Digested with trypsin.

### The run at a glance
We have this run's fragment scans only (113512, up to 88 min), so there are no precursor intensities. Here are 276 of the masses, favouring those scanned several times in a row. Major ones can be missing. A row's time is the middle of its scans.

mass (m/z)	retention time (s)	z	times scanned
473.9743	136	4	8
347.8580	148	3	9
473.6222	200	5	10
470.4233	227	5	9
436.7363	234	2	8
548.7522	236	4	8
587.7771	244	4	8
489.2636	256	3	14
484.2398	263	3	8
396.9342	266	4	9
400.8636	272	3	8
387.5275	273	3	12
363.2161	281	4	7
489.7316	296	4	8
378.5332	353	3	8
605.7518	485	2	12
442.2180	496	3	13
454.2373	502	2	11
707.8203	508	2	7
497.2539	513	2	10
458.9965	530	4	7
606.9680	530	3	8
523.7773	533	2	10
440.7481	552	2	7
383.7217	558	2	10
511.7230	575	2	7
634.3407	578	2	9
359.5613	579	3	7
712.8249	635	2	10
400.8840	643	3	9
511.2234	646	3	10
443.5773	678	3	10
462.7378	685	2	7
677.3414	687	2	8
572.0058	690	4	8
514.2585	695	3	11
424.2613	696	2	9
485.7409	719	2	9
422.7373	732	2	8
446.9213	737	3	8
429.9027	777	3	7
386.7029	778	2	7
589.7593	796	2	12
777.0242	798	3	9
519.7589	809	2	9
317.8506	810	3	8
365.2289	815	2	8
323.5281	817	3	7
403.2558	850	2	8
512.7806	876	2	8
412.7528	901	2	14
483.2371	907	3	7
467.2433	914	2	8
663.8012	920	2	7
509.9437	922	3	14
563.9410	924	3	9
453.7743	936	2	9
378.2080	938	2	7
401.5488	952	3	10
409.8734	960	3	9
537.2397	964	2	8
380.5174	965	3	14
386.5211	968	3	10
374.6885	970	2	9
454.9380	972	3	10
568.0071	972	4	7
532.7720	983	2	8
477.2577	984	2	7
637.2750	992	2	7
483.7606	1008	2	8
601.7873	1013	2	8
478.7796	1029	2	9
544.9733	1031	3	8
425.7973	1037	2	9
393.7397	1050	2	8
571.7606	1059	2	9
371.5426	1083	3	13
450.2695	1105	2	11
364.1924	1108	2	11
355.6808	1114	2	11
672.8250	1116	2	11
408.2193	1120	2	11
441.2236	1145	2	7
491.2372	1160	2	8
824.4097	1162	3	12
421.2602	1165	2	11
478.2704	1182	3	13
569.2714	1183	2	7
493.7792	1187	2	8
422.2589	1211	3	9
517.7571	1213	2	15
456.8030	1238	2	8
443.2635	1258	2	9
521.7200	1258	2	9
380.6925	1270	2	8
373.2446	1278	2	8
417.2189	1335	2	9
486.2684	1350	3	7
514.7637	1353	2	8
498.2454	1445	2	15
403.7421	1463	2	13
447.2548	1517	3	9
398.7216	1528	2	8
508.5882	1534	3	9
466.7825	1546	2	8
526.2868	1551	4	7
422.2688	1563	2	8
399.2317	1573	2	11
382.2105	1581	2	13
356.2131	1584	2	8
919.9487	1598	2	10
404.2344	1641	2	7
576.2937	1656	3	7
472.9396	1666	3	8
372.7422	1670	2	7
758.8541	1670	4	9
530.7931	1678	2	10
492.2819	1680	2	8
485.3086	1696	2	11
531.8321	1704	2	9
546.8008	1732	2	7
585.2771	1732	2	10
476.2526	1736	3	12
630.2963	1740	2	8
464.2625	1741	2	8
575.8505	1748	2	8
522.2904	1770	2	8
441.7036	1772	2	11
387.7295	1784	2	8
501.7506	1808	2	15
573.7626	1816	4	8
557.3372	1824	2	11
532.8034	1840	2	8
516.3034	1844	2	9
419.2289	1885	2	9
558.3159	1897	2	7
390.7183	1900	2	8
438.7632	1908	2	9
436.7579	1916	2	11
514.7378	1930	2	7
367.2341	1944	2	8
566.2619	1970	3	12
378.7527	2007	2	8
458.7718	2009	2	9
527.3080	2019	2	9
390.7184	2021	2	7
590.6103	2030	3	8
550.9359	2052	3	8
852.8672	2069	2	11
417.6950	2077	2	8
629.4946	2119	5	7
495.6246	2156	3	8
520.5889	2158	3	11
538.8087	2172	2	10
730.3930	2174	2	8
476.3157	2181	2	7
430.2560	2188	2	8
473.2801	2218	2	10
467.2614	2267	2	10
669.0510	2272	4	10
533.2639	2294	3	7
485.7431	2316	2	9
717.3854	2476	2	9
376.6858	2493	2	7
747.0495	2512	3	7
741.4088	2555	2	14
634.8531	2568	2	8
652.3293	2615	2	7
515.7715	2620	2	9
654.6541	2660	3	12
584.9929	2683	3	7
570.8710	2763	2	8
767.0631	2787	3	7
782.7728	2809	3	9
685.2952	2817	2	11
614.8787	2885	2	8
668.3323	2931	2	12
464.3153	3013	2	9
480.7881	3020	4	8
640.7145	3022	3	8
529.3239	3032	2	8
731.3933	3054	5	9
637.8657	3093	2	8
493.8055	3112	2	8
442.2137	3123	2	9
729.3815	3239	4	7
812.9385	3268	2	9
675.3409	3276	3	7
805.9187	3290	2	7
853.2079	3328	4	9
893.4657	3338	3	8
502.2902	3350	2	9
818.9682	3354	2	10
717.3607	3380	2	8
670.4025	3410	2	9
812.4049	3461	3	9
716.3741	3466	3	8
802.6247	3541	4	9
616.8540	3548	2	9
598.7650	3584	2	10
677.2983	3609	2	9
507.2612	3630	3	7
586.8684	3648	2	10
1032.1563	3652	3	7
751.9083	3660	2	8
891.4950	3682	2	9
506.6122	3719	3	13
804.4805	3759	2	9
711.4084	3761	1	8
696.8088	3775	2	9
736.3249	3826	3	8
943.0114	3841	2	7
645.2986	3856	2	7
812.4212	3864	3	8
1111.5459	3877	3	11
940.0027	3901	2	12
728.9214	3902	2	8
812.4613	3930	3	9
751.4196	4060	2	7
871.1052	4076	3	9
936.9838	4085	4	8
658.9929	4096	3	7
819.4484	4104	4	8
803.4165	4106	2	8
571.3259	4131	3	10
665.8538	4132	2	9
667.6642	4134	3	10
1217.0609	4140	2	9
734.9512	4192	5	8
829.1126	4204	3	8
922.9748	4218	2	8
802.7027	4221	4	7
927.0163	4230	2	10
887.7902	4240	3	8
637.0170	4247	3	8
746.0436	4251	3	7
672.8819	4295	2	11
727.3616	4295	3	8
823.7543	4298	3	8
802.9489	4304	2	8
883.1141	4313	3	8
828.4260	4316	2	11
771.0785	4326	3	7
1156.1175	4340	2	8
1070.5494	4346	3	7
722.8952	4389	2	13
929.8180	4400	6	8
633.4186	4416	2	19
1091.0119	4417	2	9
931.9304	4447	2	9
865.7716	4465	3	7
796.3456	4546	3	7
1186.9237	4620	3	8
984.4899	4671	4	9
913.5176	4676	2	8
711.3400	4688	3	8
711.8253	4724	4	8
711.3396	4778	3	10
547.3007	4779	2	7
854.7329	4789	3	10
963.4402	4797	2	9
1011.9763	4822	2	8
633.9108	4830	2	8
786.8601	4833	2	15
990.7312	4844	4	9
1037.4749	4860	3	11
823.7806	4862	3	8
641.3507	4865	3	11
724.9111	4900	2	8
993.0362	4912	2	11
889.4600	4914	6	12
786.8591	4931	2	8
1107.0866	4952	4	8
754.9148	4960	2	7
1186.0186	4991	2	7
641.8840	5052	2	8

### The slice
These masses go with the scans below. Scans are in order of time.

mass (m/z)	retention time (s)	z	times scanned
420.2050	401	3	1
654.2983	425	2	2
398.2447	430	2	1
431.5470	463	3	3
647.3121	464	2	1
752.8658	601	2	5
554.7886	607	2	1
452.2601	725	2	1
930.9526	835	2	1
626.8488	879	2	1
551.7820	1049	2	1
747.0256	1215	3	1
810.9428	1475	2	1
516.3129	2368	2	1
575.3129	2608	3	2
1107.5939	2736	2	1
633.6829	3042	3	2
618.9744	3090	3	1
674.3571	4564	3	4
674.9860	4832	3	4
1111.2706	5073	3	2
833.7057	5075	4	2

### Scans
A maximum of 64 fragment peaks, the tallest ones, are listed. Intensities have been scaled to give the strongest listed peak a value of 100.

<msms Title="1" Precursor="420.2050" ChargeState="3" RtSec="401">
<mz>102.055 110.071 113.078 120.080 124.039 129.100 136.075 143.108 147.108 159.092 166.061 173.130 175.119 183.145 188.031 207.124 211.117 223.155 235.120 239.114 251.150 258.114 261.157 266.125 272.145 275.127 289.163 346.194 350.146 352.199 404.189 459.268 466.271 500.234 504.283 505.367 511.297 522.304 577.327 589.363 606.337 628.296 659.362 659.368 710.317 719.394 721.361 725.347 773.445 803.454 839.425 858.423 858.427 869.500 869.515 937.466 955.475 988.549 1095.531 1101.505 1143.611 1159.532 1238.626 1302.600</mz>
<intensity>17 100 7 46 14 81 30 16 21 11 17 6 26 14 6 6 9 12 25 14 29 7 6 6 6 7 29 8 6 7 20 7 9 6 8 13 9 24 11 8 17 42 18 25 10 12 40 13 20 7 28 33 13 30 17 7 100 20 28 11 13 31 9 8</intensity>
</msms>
Ion assignments:
immonium H	110.071
immonium F	120.080
y1	175.119
int(PH-CO)	207.124
int(PH)	235.120
y2	289.163
int(PHD)	350.146
y4	459.268
y5	606.337
y6	721.361
y7	858.423
y8-H2O	937.466
y8	955.475
y10-CH4SO	1095.531
y10	1159.532
Proposed peptide: VGM[+15.9949]PHDFVANR
Conf.: 0.99

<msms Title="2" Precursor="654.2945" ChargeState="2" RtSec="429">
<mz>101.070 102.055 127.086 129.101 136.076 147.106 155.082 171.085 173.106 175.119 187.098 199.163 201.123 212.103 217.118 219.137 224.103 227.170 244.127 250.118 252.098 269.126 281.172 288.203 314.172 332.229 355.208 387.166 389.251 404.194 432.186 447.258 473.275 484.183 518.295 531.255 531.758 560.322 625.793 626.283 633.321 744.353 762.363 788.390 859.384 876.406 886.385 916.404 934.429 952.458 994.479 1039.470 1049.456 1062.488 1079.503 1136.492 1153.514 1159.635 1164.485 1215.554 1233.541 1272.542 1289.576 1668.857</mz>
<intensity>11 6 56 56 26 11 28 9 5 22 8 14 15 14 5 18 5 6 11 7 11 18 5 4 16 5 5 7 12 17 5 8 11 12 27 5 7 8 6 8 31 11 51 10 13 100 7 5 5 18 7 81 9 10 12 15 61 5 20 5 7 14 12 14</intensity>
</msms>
Ion assignments:
immonium E	102.055
a2	127.086
immonium Y	136.076
b2	155.082
y1	175.119
int(PN)	212.103
b3-NH3	252.098
b3	269.126
y2	288.203
y3	389.251
a4	404.194
b4	432.186
y4	518.295
y10++	625.793
y5	633.321
y6-H2O	744.353
y6	762.363
y7-NH3	859.384
y7	876.406
y8	1039.470
y9-NH3	1136.492
y9	1153.514
y10-NH3	1233.541
Proposed peptide: GPNYNEDETIR
Conf.: 0.99

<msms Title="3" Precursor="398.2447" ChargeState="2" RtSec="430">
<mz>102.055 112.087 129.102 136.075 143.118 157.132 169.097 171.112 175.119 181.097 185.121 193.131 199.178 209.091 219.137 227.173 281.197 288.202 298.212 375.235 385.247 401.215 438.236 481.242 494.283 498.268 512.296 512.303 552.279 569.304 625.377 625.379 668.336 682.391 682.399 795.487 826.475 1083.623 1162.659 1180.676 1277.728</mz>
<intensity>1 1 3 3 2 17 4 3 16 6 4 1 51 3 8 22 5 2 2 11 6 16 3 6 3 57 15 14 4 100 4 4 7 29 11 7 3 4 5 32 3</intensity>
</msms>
Ion assignments: nothing assigned
Proposed peptide: no reliable match

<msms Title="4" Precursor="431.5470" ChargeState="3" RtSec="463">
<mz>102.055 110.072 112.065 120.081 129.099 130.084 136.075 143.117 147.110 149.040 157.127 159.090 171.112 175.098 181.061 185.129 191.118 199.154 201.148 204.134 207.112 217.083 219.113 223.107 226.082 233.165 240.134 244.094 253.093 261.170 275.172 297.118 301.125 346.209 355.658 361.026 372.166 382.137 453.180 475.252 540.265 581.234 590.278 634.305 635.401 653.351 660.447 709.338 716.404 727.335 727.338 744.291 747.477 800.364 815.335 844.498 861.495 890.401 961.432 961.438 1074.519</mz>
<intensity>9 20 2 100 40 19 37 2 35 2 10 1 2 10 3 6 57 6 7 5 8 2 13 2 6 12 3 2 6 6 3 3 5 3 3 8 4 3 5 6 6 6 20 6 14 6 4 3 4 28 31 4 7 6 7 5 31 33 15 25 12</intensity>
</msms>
Ion assignments:
immonium E	102.055
immonium H	110.072
immonium F	120.081
y1-NH3	130.084
immonium Y	136.075
y1	147.110
int(IA)	185.129
a2	191.118
b2	219.113
int(HD)	253.093
y2	275.172
y3	346.209
y6-NH3++	355.658
int(AYH)	372.166
int(HDE)	382.137
y4	475.252
y5	590.278
y6	727.338
b7-H2O	800.364
y7	890.401
y8	961.438
y9	1074.519
Proposed peptide: AFIAYHDEAQK
Conf.: 0.99

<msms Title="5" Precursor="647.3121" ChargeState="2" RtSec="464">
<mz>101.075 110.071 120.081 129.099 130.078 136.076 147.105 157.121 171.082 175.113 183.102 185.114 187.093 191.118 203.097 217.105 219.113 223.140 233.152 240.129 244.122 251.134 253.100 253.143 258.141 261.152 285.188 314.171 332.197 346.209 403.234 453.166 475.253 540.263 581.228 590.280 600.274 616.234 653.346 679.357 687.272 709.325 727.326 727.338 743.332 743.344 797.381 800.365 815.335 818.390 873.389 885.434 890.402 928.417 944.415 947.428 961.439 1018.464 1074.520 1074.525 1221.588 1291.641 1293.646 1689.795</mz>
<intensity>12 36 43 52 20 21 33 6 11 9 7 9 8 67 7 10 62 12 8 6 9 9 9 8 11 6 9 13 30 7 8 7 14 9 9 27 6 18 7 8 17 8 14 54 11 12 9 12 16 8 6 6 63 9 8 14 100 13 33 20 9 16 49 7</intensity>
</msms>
Ion assignments:
immonium H	110.071
immonium F	120.081
immonium Y	136.076
a2	191.118
b2	219.113
b3	332.197
y3	346.209
b4	403.234
y4	475.253
y5	590.280
y6-H2O	709.325
y6	727.338
b7	818.390
y7	890.402
y8-NH3	944.415
b8	947.428
y8	961.439
b9	1018.464
y9	1074.520
y10	1221.588
Proposed peptide: AFIAYHDEAQK via the M+1 peak
Conf.: 0.90

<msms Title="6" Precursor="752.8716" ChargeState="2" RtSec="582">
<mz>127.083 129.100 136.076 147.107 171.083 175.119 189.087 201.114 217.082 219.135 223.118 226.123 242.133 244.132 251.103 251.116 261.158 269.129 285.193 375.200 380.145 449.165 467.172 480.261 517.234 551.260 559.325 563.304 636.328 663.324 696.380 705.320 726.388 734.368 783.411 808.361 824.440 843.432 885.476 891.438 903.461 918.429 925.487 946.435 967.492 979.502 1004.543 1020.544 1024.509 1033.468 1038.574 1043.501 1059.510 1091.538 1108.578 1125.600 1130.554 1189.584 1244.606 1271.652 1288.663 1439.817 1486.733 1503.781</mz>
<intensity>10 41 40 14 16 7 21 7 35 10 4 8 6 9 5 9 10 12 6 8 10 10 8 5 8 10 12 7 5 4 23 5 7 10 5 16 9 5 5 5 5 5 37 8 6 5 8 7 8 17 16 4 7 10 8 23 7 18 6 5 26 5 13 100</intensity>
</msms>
Ion assignments:
immonium Y	136.076
a2	189.087
b2	217.082
y2-NH3	244.132
int(YS)	251.103
y2	261.158
y3	375.200
b3	380.145
b4-H2O	449.165
b4	467.172
int(LTQH)	480.261
y5	559.325
y10++	563.304
y11-NH3++	636.328
y6	696.380
y7	824.440
a8	918.429
y8	925.487
b8	946.435
y9-H2O	1020.544
y9	1038.574
b9	1059.510
y10-NH3	1108.578
y10	1125.600
b10	1130.554
b11	1244.606
y11-NH3	1271.652
y11	1288.663
Proposed peptide: SEYSLTQHLANNK
Conf.: 0.99

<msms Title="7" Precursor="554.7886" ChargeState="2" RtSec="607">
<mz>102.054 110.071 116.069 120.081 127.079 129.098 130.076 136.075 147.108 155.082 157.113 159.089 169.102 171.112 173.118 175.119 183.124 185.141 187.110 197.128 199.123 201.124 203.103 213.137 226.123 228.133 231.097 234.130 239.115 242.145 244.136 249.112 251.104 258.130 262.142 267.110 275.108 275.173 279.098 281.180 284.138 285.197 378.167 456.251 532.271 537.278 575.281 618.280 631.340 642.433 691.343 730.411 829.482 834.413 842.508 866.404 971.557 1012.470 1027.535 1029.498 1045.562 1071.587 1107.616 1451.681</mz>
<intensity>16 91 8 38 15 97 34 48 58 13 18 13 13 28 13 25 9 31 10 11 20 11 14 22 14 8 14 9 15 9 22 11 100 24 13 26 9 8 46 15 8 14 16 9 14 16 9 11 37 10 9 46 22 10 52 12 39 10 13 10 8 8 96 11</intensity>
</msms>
Ion assignments:
immonium E	102.054
immonium Y	136.075
a2	251.104
y4-NH3++	258.130
y2	275.173
b2	279.098
b3	378.167
y4	532.271
y5	631.340
y6	730.411
y7	829.482
Proposed peptide: DYVVVQEQK via the M+1 peak
Conf.: 0.99

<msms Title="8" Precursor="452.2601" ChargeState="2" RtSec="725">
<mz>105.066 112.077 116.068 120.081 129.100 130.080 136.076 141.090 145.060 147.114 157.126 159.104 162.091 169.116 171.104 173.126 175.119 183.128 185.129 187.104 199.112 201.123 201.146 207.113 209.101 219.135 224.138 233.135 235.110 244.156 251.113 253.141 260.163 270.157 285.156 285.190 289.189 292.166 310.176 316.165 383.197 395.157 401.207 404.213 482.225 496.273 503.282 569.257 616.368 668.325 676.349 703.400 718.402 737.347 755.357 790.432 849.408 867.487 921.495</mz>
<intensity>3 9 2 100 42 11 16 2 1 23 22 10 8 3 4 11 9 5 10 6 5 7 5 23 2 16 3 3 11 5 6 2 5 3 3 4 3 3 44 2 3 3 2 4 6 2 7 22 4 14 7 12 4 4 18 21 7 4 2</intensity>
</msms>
Ion assignments:
y1	147.114
a2	173.126
b2	201.123
a3	260.163
y3	289.189
y4	404.213
y5	503.282
y6	616.368
y7	703.400
y8	790.432
Proposed peptide: ISSLVDAAK
Conf.: 0.99

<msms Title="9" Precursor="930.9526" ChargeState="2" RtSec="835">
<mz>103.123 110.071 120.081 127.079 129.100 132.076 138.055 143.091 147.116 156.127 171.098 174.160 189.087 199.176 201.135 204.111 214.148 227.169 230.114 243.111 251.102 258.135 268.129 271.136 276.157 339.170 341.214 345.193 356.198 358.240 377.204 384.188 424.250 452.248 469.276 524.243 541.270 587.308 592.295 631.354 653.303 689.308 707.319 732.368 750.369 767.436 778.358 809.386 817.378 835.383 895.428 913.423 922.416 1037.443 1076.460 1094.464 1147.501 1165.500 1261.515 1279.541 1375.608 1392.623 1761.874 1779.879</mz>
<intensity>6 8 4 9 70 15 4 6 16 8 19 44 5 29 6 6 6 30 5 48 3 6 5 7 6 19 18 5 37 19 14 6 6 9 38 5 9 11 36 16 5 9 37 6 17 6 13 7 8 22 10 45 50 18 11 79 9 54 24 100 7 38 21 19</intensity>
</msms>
Ion assignments:
int(NQ)	243.111
y2	276.157
b3	341.214
y3	377.204
b4-NH3	452.248
b4	469.276
y5	592.295
y6-H2O	689.308
y6	707.319
b7	767.436
y7	778.358
y8-H2O	817.378
y8	835.383
y9	922.416
y10	1037.443
y11-H2O	1076.460
y11	1094.464
y12-H2O	1147.501
y12	1165.500
y13-H2O	1261.515
y13	1279.541
y14-NH3	1375.608
y14	1392.623
Proposed peptide: ILNQLNAGDSGAN[+0.9840]TNTEK
Conf.: 0.98

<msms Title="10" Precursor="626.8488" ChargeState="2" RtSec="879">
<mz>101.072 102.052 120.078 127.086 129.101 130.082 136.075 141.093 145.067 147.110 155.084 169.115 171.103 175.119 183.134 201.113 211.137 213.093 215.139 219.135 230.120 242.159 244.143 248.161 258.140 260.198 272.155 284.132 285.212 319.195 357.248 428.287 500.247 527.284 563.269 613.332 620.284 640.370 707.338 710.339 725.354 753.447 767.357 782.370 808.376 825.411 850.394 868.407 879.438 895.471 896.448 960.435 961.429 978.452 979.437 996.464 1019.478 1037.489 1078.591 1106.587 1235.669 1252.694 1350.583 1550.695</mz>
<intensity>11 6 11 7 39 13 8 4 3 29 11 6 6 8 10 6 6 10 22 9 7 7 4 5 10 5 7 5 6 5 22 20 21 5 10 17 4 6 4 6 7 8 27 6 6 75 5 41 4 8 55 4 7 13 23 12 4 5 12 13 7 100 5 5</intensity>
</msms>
Ion assignments:
y1	147.110
y2	260.198
y3	357.248
y4	428.287
b4	500.247
b5	613.332
y6	640.370
y7	753.447
b7-NH3	808.376
b7	825.411
b8	896.448
y10-H2O	1078.591
b10	1106.587
parent	1252.694
Proposed peptide: RVEDIPDAPLK
Conf.: 0.99

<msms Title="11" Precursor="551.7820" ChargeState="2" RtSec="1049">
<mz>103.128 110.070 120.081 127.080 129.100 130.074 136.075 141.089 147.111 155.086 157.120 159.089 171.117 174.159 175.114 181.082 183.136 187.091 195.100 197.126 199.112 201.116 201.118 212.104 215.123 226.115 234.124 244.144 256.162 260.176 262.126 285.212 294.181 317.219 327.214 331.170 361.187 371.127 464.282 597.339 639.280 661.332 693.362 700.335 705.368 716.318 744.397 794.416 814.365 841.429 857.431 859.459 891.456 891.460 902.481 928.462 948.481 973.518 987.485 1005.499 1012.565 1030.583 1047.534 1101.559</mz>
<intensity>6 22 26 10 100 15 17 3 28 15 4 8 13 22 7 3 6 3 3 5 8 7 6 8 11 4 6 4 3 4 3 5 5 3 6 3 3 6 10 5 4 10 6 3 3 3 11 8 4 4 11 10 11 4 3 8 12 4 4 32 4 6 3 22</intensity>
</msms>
Ion assignments:
immonium F	120.081
y1	147.111
b3	212.104
y3	317.219
y4	464.282
b7	639.280
y6	693.362
y7	794.416
y8	891.456
y9	948.481
y10-H2O	987.485
y10	1005.499
Proposed peptide: PGGPTNDFGIK
Conf.: 0.99

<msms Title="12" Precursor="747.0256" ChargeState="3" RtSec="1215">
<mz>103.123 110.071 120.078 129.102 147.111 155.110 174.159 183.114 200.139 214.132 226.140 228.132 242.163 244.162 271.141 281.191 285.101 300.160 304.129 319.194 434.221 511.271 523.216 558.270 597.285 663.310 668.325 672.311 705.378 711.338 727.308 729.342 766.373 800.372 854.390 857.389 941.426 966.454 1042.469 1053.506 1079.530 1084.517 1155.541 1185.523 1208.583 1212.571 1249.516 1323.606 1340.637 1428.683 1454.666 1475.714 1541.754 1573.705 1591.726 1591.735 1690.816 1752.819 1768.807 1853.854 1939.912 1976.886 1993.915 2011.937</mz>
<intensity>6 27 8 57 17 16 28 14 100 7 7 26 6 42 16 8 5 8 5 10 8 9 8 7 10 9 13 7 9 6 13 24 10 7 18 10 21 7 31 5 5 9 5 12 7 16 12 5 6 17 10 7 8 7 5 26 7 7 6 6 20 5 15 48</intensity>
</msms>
Ion assignments:
immonium H	110.071
y1-H2O	129.102
y1	147.111
a2	200.139
b2	228.132
y3	319.194
y4	434.221
y5	597.285
y6	668.325
y8	854.390
y9	941.426
y10	1042.469
b10	1084.517
y11	1155.541
y12	1212.571
y13-NH3	1323.606
y13	1340.637
y14	1454.666
y15-H2O	1573.705
y15	1591.735
y16	1690.816
y17	1853.854
y19-H2O	1993.915
y19	2011.937
Proposed peptide: NIASYVHNQGITSGEAYDTAK
Conf.: 0.99

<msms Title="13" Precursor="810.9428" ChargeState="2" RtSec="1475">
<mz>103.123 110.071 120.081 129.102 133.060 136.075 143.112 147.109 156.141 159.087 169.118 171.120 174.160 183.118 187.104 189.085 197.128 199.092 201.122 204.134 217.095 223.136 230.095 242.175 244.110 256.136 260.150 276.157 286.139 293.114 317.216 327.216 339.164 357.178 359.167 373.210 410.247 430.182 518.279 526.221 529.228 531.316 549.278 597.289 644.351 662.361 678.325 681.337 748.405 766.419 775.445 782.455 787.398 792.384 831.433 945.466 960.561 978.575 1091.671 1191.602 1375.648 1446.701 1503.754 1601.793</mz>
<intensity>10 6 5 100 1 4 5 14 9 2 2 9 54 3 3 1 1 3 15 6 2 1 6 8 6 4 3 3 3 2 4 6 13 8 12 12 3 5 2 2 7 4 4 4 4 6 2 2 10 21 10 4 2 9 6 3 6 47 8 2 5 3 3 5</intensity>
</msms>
Ion assignments:
immonium H	110.071
y1-H2O	129.102
y2	204.134
b3	286.139
y3	317.216
b5	529.228
y7	782.455
y9-H2O	960.561
y9	978.575
y10	1091.671
Proposed peptide: VADNELPVNHTILGK via the M+1 peak
Conf.: 0.85

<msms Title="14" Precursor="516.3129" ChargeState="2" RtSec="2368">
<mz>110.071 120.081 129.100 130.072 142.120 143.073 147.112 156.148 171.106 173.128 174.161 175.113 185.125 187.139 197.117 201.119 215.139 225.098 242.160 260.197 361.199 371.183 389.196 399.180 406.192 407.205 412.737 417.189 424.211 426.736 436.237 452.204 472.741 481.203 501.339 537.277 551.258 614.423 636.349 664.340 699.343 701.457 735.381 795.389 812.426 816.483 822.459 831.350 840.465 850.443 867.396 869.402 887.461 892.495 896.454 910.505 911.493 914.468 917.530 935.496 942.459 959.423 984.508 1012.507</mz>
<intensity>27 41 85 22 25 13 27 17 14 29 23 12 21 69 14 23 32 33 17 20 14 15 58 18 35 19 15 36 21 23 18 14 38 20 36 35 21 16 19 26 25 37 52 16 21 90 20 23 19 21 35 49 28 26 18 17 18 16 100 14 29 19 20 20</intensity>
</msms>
Ion assignments:
y1	147.112
b2	215.139
y2	260.197
y6	701.457
y7	816.483
y8	917.530
Proposed peptide: LTDEAKILK via the M+1 peak
Conf.: 0.98

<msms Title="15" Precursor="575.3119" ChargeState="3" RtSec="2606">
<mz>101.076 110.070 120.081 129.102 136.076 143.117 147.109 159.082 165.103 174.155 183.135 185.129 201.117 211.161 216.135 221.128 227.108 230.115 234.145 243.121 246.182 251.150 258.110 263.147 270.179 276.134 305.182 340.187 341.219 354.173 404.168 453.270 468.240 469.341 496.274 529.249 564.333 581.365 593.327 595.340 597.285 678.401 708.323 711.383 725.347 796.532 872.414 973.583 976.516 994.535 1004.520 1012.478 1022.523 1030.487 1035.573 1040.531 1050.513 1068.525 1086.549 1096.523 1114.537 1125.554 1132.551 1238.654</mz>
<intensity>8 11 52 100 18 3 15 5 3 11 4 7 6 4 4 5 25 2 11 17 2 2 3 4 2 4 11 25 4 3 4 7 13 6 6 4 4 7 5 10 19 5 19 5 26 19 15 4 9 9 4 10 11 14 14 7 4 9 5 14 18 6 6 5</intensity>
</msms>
Ion assignments:
immonium F	120.081
y1-H2O	129.102
immonium Y	136.076
y2-H2O	216.135
y2	234.145
y3	305.182
int(PEL)	340.187
y6-H2O++	354.173
int(PELL)	453.270
y4	468.240
b5	581.365
y5	597.285
y6-NH3	708.323
y6	725.347
y7	872.414
y9-H2O	1012.478
y9	1030.487
y10-H2O	1125.554
Proposed peptide: LKPELLGTFQEYASK
Conf.: 0.99

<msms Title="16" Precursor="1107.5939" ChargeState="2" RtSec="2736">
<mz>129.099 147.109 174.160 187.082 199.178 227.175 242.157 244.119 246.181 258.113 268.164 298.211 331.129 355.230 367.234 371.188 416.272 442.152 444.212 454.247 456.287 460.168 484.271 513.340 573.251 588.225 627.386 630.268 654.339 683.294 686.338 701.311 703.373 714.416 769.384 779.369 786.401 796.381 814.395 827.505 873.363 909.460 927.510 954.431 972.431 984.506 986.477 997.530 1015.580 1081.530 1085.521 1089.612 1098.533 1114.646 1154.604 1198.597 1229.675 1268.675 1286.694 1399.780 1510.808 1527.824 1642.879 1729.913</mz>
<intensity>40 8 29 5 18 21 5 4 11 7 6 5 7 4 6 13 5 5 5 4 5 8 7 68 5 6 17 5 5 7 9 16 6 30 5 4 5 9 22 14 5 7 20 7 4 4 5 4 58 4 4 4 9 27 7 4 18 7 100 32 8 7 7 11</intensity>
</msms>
Ion assignments:
a2	199.178
b2	227.175
y2	246.181
int(PGI)	268.164
b3	298.211
b4	355.230
int(PGIV)	367.234
int(SDQL)	444.212
int(ESDQ)	460.168
b5	484.271
y5	513.340
y6	627.386
b7	686.338
y7	714.416
a8	786.401
b8-H2O	796.381
b8	814.395
y8	827.505
b9-H2O	909.460
b10	984.506
y10	1015.580
b11-H2O	1081.530
y11	1114.646
b12	1198.597
y12	1229.675
y13-H2O	1268.675
y13	1286.694
y14	1399.780
y15-NH3	1510.808
y15	1527.824
y16	1642.879
y17	1729.913
Proposed peptide: ILAGESDQLGDVSTLSNPGIVK via the M+1 peak
Conf.: 0.99

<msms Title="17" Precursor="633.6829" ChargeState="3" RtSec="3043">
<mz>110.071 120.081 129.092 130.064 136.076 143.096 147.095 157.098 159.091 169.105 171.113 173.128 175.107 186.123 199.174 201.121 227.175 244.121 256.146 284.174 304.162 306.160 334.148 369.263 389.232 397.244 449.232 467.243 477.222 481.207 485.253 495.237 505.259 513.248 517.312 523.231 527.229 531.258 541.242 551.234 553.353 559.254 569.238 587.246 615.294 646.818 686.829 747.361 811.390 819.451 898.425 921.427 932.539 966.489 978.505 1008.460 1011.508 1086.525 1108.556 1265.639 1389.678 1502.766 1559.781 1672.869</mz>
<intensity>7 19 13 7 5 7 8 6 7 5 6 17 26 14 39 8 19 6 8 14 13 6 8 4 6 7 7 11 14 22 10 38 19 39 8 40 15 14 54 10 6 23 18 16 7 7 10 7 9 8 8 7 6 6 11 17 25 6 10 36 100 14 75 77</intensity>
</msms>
Ion assignments:
immonium F	120.081
b2	227.175
y2	304.162
y10++	646.818
y11-NH3++	686.829
y7	978.505
y11	1389.678
y12	1502.766
y13	1559.781
y14	1672.869
Proposed peptide: LLIGLPAQDELRFEER
Conf.: 0.90

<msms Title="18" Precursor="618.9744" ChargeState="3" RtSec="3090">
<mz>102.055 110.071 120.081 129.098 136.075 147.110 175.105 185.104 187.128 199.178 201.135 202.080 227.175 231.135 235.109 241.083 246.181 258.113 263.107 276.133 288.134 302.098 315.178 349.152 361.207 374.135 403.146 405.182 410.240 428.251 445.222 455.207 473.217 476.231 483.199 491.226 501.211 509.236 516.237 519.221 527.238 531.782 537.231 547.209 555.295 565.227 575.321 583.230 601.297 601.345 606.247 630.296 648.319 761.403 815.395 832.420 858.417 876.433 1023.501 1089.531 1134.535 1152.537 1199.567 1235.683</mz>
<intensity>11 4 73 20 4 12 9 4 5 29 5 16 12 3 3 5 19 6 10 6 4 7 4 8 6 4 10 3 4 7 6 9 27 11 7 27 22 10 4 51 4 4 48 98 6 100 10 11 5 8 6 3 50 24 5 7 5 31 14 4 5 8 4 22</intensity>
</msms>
Ion assignments:
immonium E	102.055
immonium F	120.081
y1	147.110
a2	199.178
b2	227.175
y2	246.181
int(ADD)	302.098
int(SNF)	349.152
y3	361.207
int(TADD)	403.146
b4-H2O	410.240
b4	428.251
y4	476.231
int(NFQE)	519.221
b5	575.321
y6	648.319
y7	761.403
b7-NH3	815.395
b7	832.420
y8-H2O	858.417
y8	876.433
y9	1023.501
y10-H2O	1134.535
y10	1152.537
Proposed peptide: IISNFQEFDLTADDVK
Conf.: 0.99

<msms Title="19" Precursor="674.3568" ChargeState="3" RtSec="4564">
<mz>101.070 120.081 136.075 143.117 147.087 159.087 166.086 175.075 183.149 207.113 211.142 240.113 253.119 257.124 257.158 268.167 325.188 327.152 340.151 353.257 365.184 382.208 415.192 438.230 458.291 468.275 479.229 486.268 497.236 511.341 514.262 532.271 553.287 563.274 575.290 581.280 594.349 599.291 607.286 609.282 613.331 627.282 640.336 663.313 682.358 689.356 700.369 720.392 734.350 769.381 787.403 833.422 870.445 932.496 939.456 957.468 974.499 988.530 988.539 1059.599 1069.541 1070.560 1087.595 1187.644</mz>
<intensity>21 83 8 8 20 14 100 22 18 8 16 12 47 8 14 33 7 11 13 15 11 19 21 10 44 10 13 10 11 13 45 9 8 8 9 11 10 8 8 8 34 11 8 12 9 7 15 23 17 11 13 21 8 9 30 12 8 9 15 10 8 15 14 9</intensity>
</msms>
Ion assignments:
immonium Q	101.070
immonium F	120.081
y1	166.086
y2	253.119
int(QQ)	257.124
int(PLG)	268.167
int(NPL)	325.188
y3	340.151
int(NPLG)	382.208
b4	415.192
a5	486.268
b5-NH3	497.236
b5	514.262
b6	613.331
b7-H2O	682.358
b7	700.369
y7	720.392
b8-H2O	769.381
b8	787.403
b9-H2O	870.445
b10-H2O	957.468
b11-H2O	1070.560
b12	1187.644
Proposed peptide: ASQQVVSSTSLVNPLGISSF
Conf.: 0.99

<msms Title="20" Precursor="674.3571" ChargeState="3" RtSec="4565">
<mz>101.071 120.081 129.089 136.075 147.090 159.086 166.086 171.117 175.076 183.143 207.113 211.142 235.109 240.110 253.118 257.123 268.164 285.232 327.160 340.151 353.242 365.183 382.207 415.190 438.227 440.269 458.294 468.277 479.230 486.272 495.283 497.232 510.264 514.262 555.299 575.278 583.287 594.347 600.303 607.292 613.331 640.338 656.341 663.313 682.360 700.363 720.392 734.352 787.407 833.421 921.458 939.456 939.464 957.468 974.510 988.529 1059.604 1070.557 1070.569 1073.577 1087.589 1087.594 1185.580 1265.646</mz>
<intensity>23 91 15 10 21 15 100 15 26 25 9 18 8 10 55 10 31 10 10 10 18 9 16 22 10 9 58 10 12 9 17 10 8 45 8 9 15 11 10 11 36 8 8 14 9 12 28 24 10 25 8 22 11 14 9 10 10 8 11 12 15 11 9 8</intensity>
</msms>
Same precursor as scan 19 and at about the same time. The peaks in common include scan 19's b4, b5, b6, b7, y1, y2, y3 and y7.
Ion assignments:
immonium Q	101.071
immonium F	120.081
y1	166.086
int(PL)	211.142
y2-H2O	235.109
y2	253.118
int(QQ)	257.123
int(PLG)	268.164
y3	340.151
int(NPLG)	382.207
b4	415.190
b5-NH3	497.232
b5	514.262
b6	613.331
b7	700.363
y7	720.392
b10-H2O	957.468
b11-H2O	1070.557
Proposed peptide: ASQQVVSSTSLVNPLGISSF
Conf.: 0.99

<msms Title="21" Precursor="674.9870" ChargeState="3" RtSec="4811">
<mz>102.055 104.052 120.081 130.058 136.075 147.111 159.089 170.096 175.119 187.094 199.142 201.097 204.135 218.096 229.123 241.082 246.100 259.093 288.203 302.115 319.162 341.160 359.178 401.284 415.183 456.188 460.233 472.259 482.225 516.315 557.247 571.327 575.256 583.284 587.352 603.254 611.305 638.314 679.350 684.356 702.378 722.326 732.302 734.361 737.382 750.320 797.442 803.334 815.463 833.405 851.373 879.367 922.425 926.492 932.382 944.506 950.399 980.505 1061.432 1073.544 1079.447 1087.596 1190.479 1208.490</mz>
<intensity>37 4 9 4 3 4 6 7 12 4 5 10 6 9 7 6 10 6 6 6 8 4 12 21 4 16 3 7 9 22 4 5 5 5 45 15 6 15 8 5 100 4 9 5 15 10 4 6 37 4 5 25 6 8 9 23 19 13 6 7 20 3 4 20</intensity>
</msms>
Ion assignments:
immonium E	102.055
immonium F	120.081
immonium W	159.089
y1	175.119
int(EE-H2O)	241.082
int(EE)	259.093
y2	288.203
int(WD)	302.115
int(PGW)	341.160
y3	401.284
int(LDAD)	415.183
int(PGWD)	456.188
y4	516.315
y5	587.352
b5	603.254
y6	702.378
a6	722.326
int(PGWDFE)	732.302
b6	750.320
y7	815.463
a7	851.373
b7	879.367
y8-H2O	926.492
y8	944.506
b8	950.399
b9-H2O	1061.432
y9	1073.544
b9	1079.447
b10-H2O	1190.479
b10	1208.490
Proposed peptide: FPGWDFEAEELDADLLR
Conf.: 0.99

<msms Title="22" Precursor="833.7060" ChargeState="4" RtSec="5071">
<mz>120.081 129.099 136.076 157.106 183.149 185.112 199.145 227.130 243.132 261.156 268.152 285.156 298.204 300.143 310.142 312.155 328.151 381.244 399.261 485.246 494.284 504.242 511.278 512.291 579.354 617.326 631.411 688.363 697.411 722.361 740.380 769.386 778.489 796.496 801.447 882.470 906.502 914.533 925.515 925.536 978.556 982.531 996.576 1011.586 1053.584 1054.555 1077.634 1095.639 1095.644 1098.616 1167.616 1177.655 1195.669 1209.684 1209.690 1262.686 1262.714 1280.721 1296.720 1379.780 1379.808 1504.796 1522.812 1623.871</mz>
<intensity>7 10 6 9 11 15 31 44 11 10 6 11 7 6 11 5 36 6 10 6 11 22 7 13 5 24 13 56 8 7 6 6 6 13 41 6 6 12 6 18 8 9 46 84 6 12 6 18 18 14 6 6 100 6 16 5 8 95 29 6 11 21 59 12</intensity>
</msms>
Ion assignments:
int(LE)	243.132
y2	261.156
int(QGV)	285.156
int(TPE-H2O)	310.142
int(TPE)	328.151
b4	399.261
y4	504.242
int(PSPLIA)	579.354
y5	617.326
y6	688.363
b8-H2O	778.489
b8	796.496
y7	801.447
y8	914.533
b9	925.536
b10-H2O	978.556
b10	996.576
y9	1011.586
b11-H2O	1077.634
b11	1095.639
y10	1098.616
y11-H2O	1177.655
y11	1195.669
b12	1209.684
b13-H2O	1262.714
b13	1280.721
y12	1296.720
b14	1379.780
y14-H2O	1504.796
y14	1522.812
y15	1623.871
Proposed peptide: ILATLQGVEAVNAVLESTPETPSPLIAINENK
Conf.: 0.99

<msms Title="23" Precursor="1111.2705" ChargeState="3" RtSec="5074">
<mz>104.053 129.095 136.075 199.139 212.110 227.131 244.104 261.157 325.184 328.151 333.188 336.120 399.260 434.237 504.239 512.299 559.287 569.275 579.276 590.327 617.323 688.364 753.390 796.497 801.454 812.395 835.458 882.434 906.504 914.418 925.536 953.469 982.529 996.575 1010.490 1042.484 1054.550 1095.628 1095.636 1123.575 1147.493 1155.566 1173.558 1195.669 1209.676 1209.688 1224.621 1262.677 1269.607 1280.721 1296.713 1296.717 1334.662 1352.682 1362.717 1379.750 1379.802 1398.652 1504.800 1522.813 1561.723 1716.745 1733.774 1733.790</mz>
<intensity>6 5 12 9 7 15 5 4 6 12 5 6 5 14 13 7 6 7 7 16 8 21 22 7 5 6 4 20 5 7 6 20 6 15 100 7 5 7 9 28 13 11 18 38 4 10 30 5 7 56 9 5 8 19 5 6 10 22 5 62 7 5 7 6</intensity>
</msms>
The same neutral mass as scan 22, in a different charge state and at about the same time. Shared peaks include that scan's y2, y4, y5, y6, y7, y11, y12 and y14.
Ion assignments:
y2	261.157
int(TPE)	328.151
b4	399.260
y4	504.239
y5	617.323
y6	688.364
y14-NH3++	753.390
b8	796.497
y7	801.454
b9	925.536
b10	996.575
b11	1095.636
y11	1195.669
b12	1209.688
b13	1280.721
y12	1296.717
b14	1379.802
y14-H2O	1504.800
y14	1522.813
Proposed peptide: ILATLQGVEAVNAVLESTPETPSPLIAINENK
Conf.: 0.99

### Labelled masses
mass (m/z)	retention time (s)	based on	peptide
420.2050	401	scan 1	VGM[+15.9949]PHDFVANR
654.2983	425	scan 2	GPNYNEDETIR
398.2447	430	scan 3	unassigned
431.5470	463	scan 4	AFIAYHDEAQK
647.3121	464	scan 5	AFIAYHDEAQK via the M+1 peak
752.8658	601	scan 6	SEYSLTQHLANNK
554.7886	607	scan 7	DYVVVQEQK via the M+1 peak
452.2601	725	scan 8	ISSLVDAAK
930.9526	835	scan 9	ILNQLNAGDSGAN[+0.9840]TNTEK
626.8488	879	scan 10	RVEDIPDAPLK
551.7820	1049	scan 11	PGGPTNDFGIK
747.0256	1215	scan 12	NIASYVHNQGITSGEAYDTAK
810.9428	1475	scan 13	VADNELPVNHTILGK via the M+1 peak
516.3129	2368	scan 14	LTDEAKILK via the M+1 peak
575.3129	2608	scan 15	LKPELLGTFQEYASK
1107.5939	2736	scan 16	ILAGESDQLGDVSTLSNPGIVK via the M+1 peak
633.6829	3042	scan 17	LLIGLPAQDELRFEER
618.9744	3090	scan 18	IISNFQEFDLTADDVK
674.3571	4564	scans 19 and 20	ASQQVVSSTSLVNPLGISSF
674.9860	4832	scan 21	FPGWDFEAEELDADLLR
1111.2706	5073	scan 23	ILATLQGVEAVNAVLESTPETPSPLIAINENK
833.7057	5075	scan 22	ILATLQGVEAVNAVLESTPETPSPLIAINENK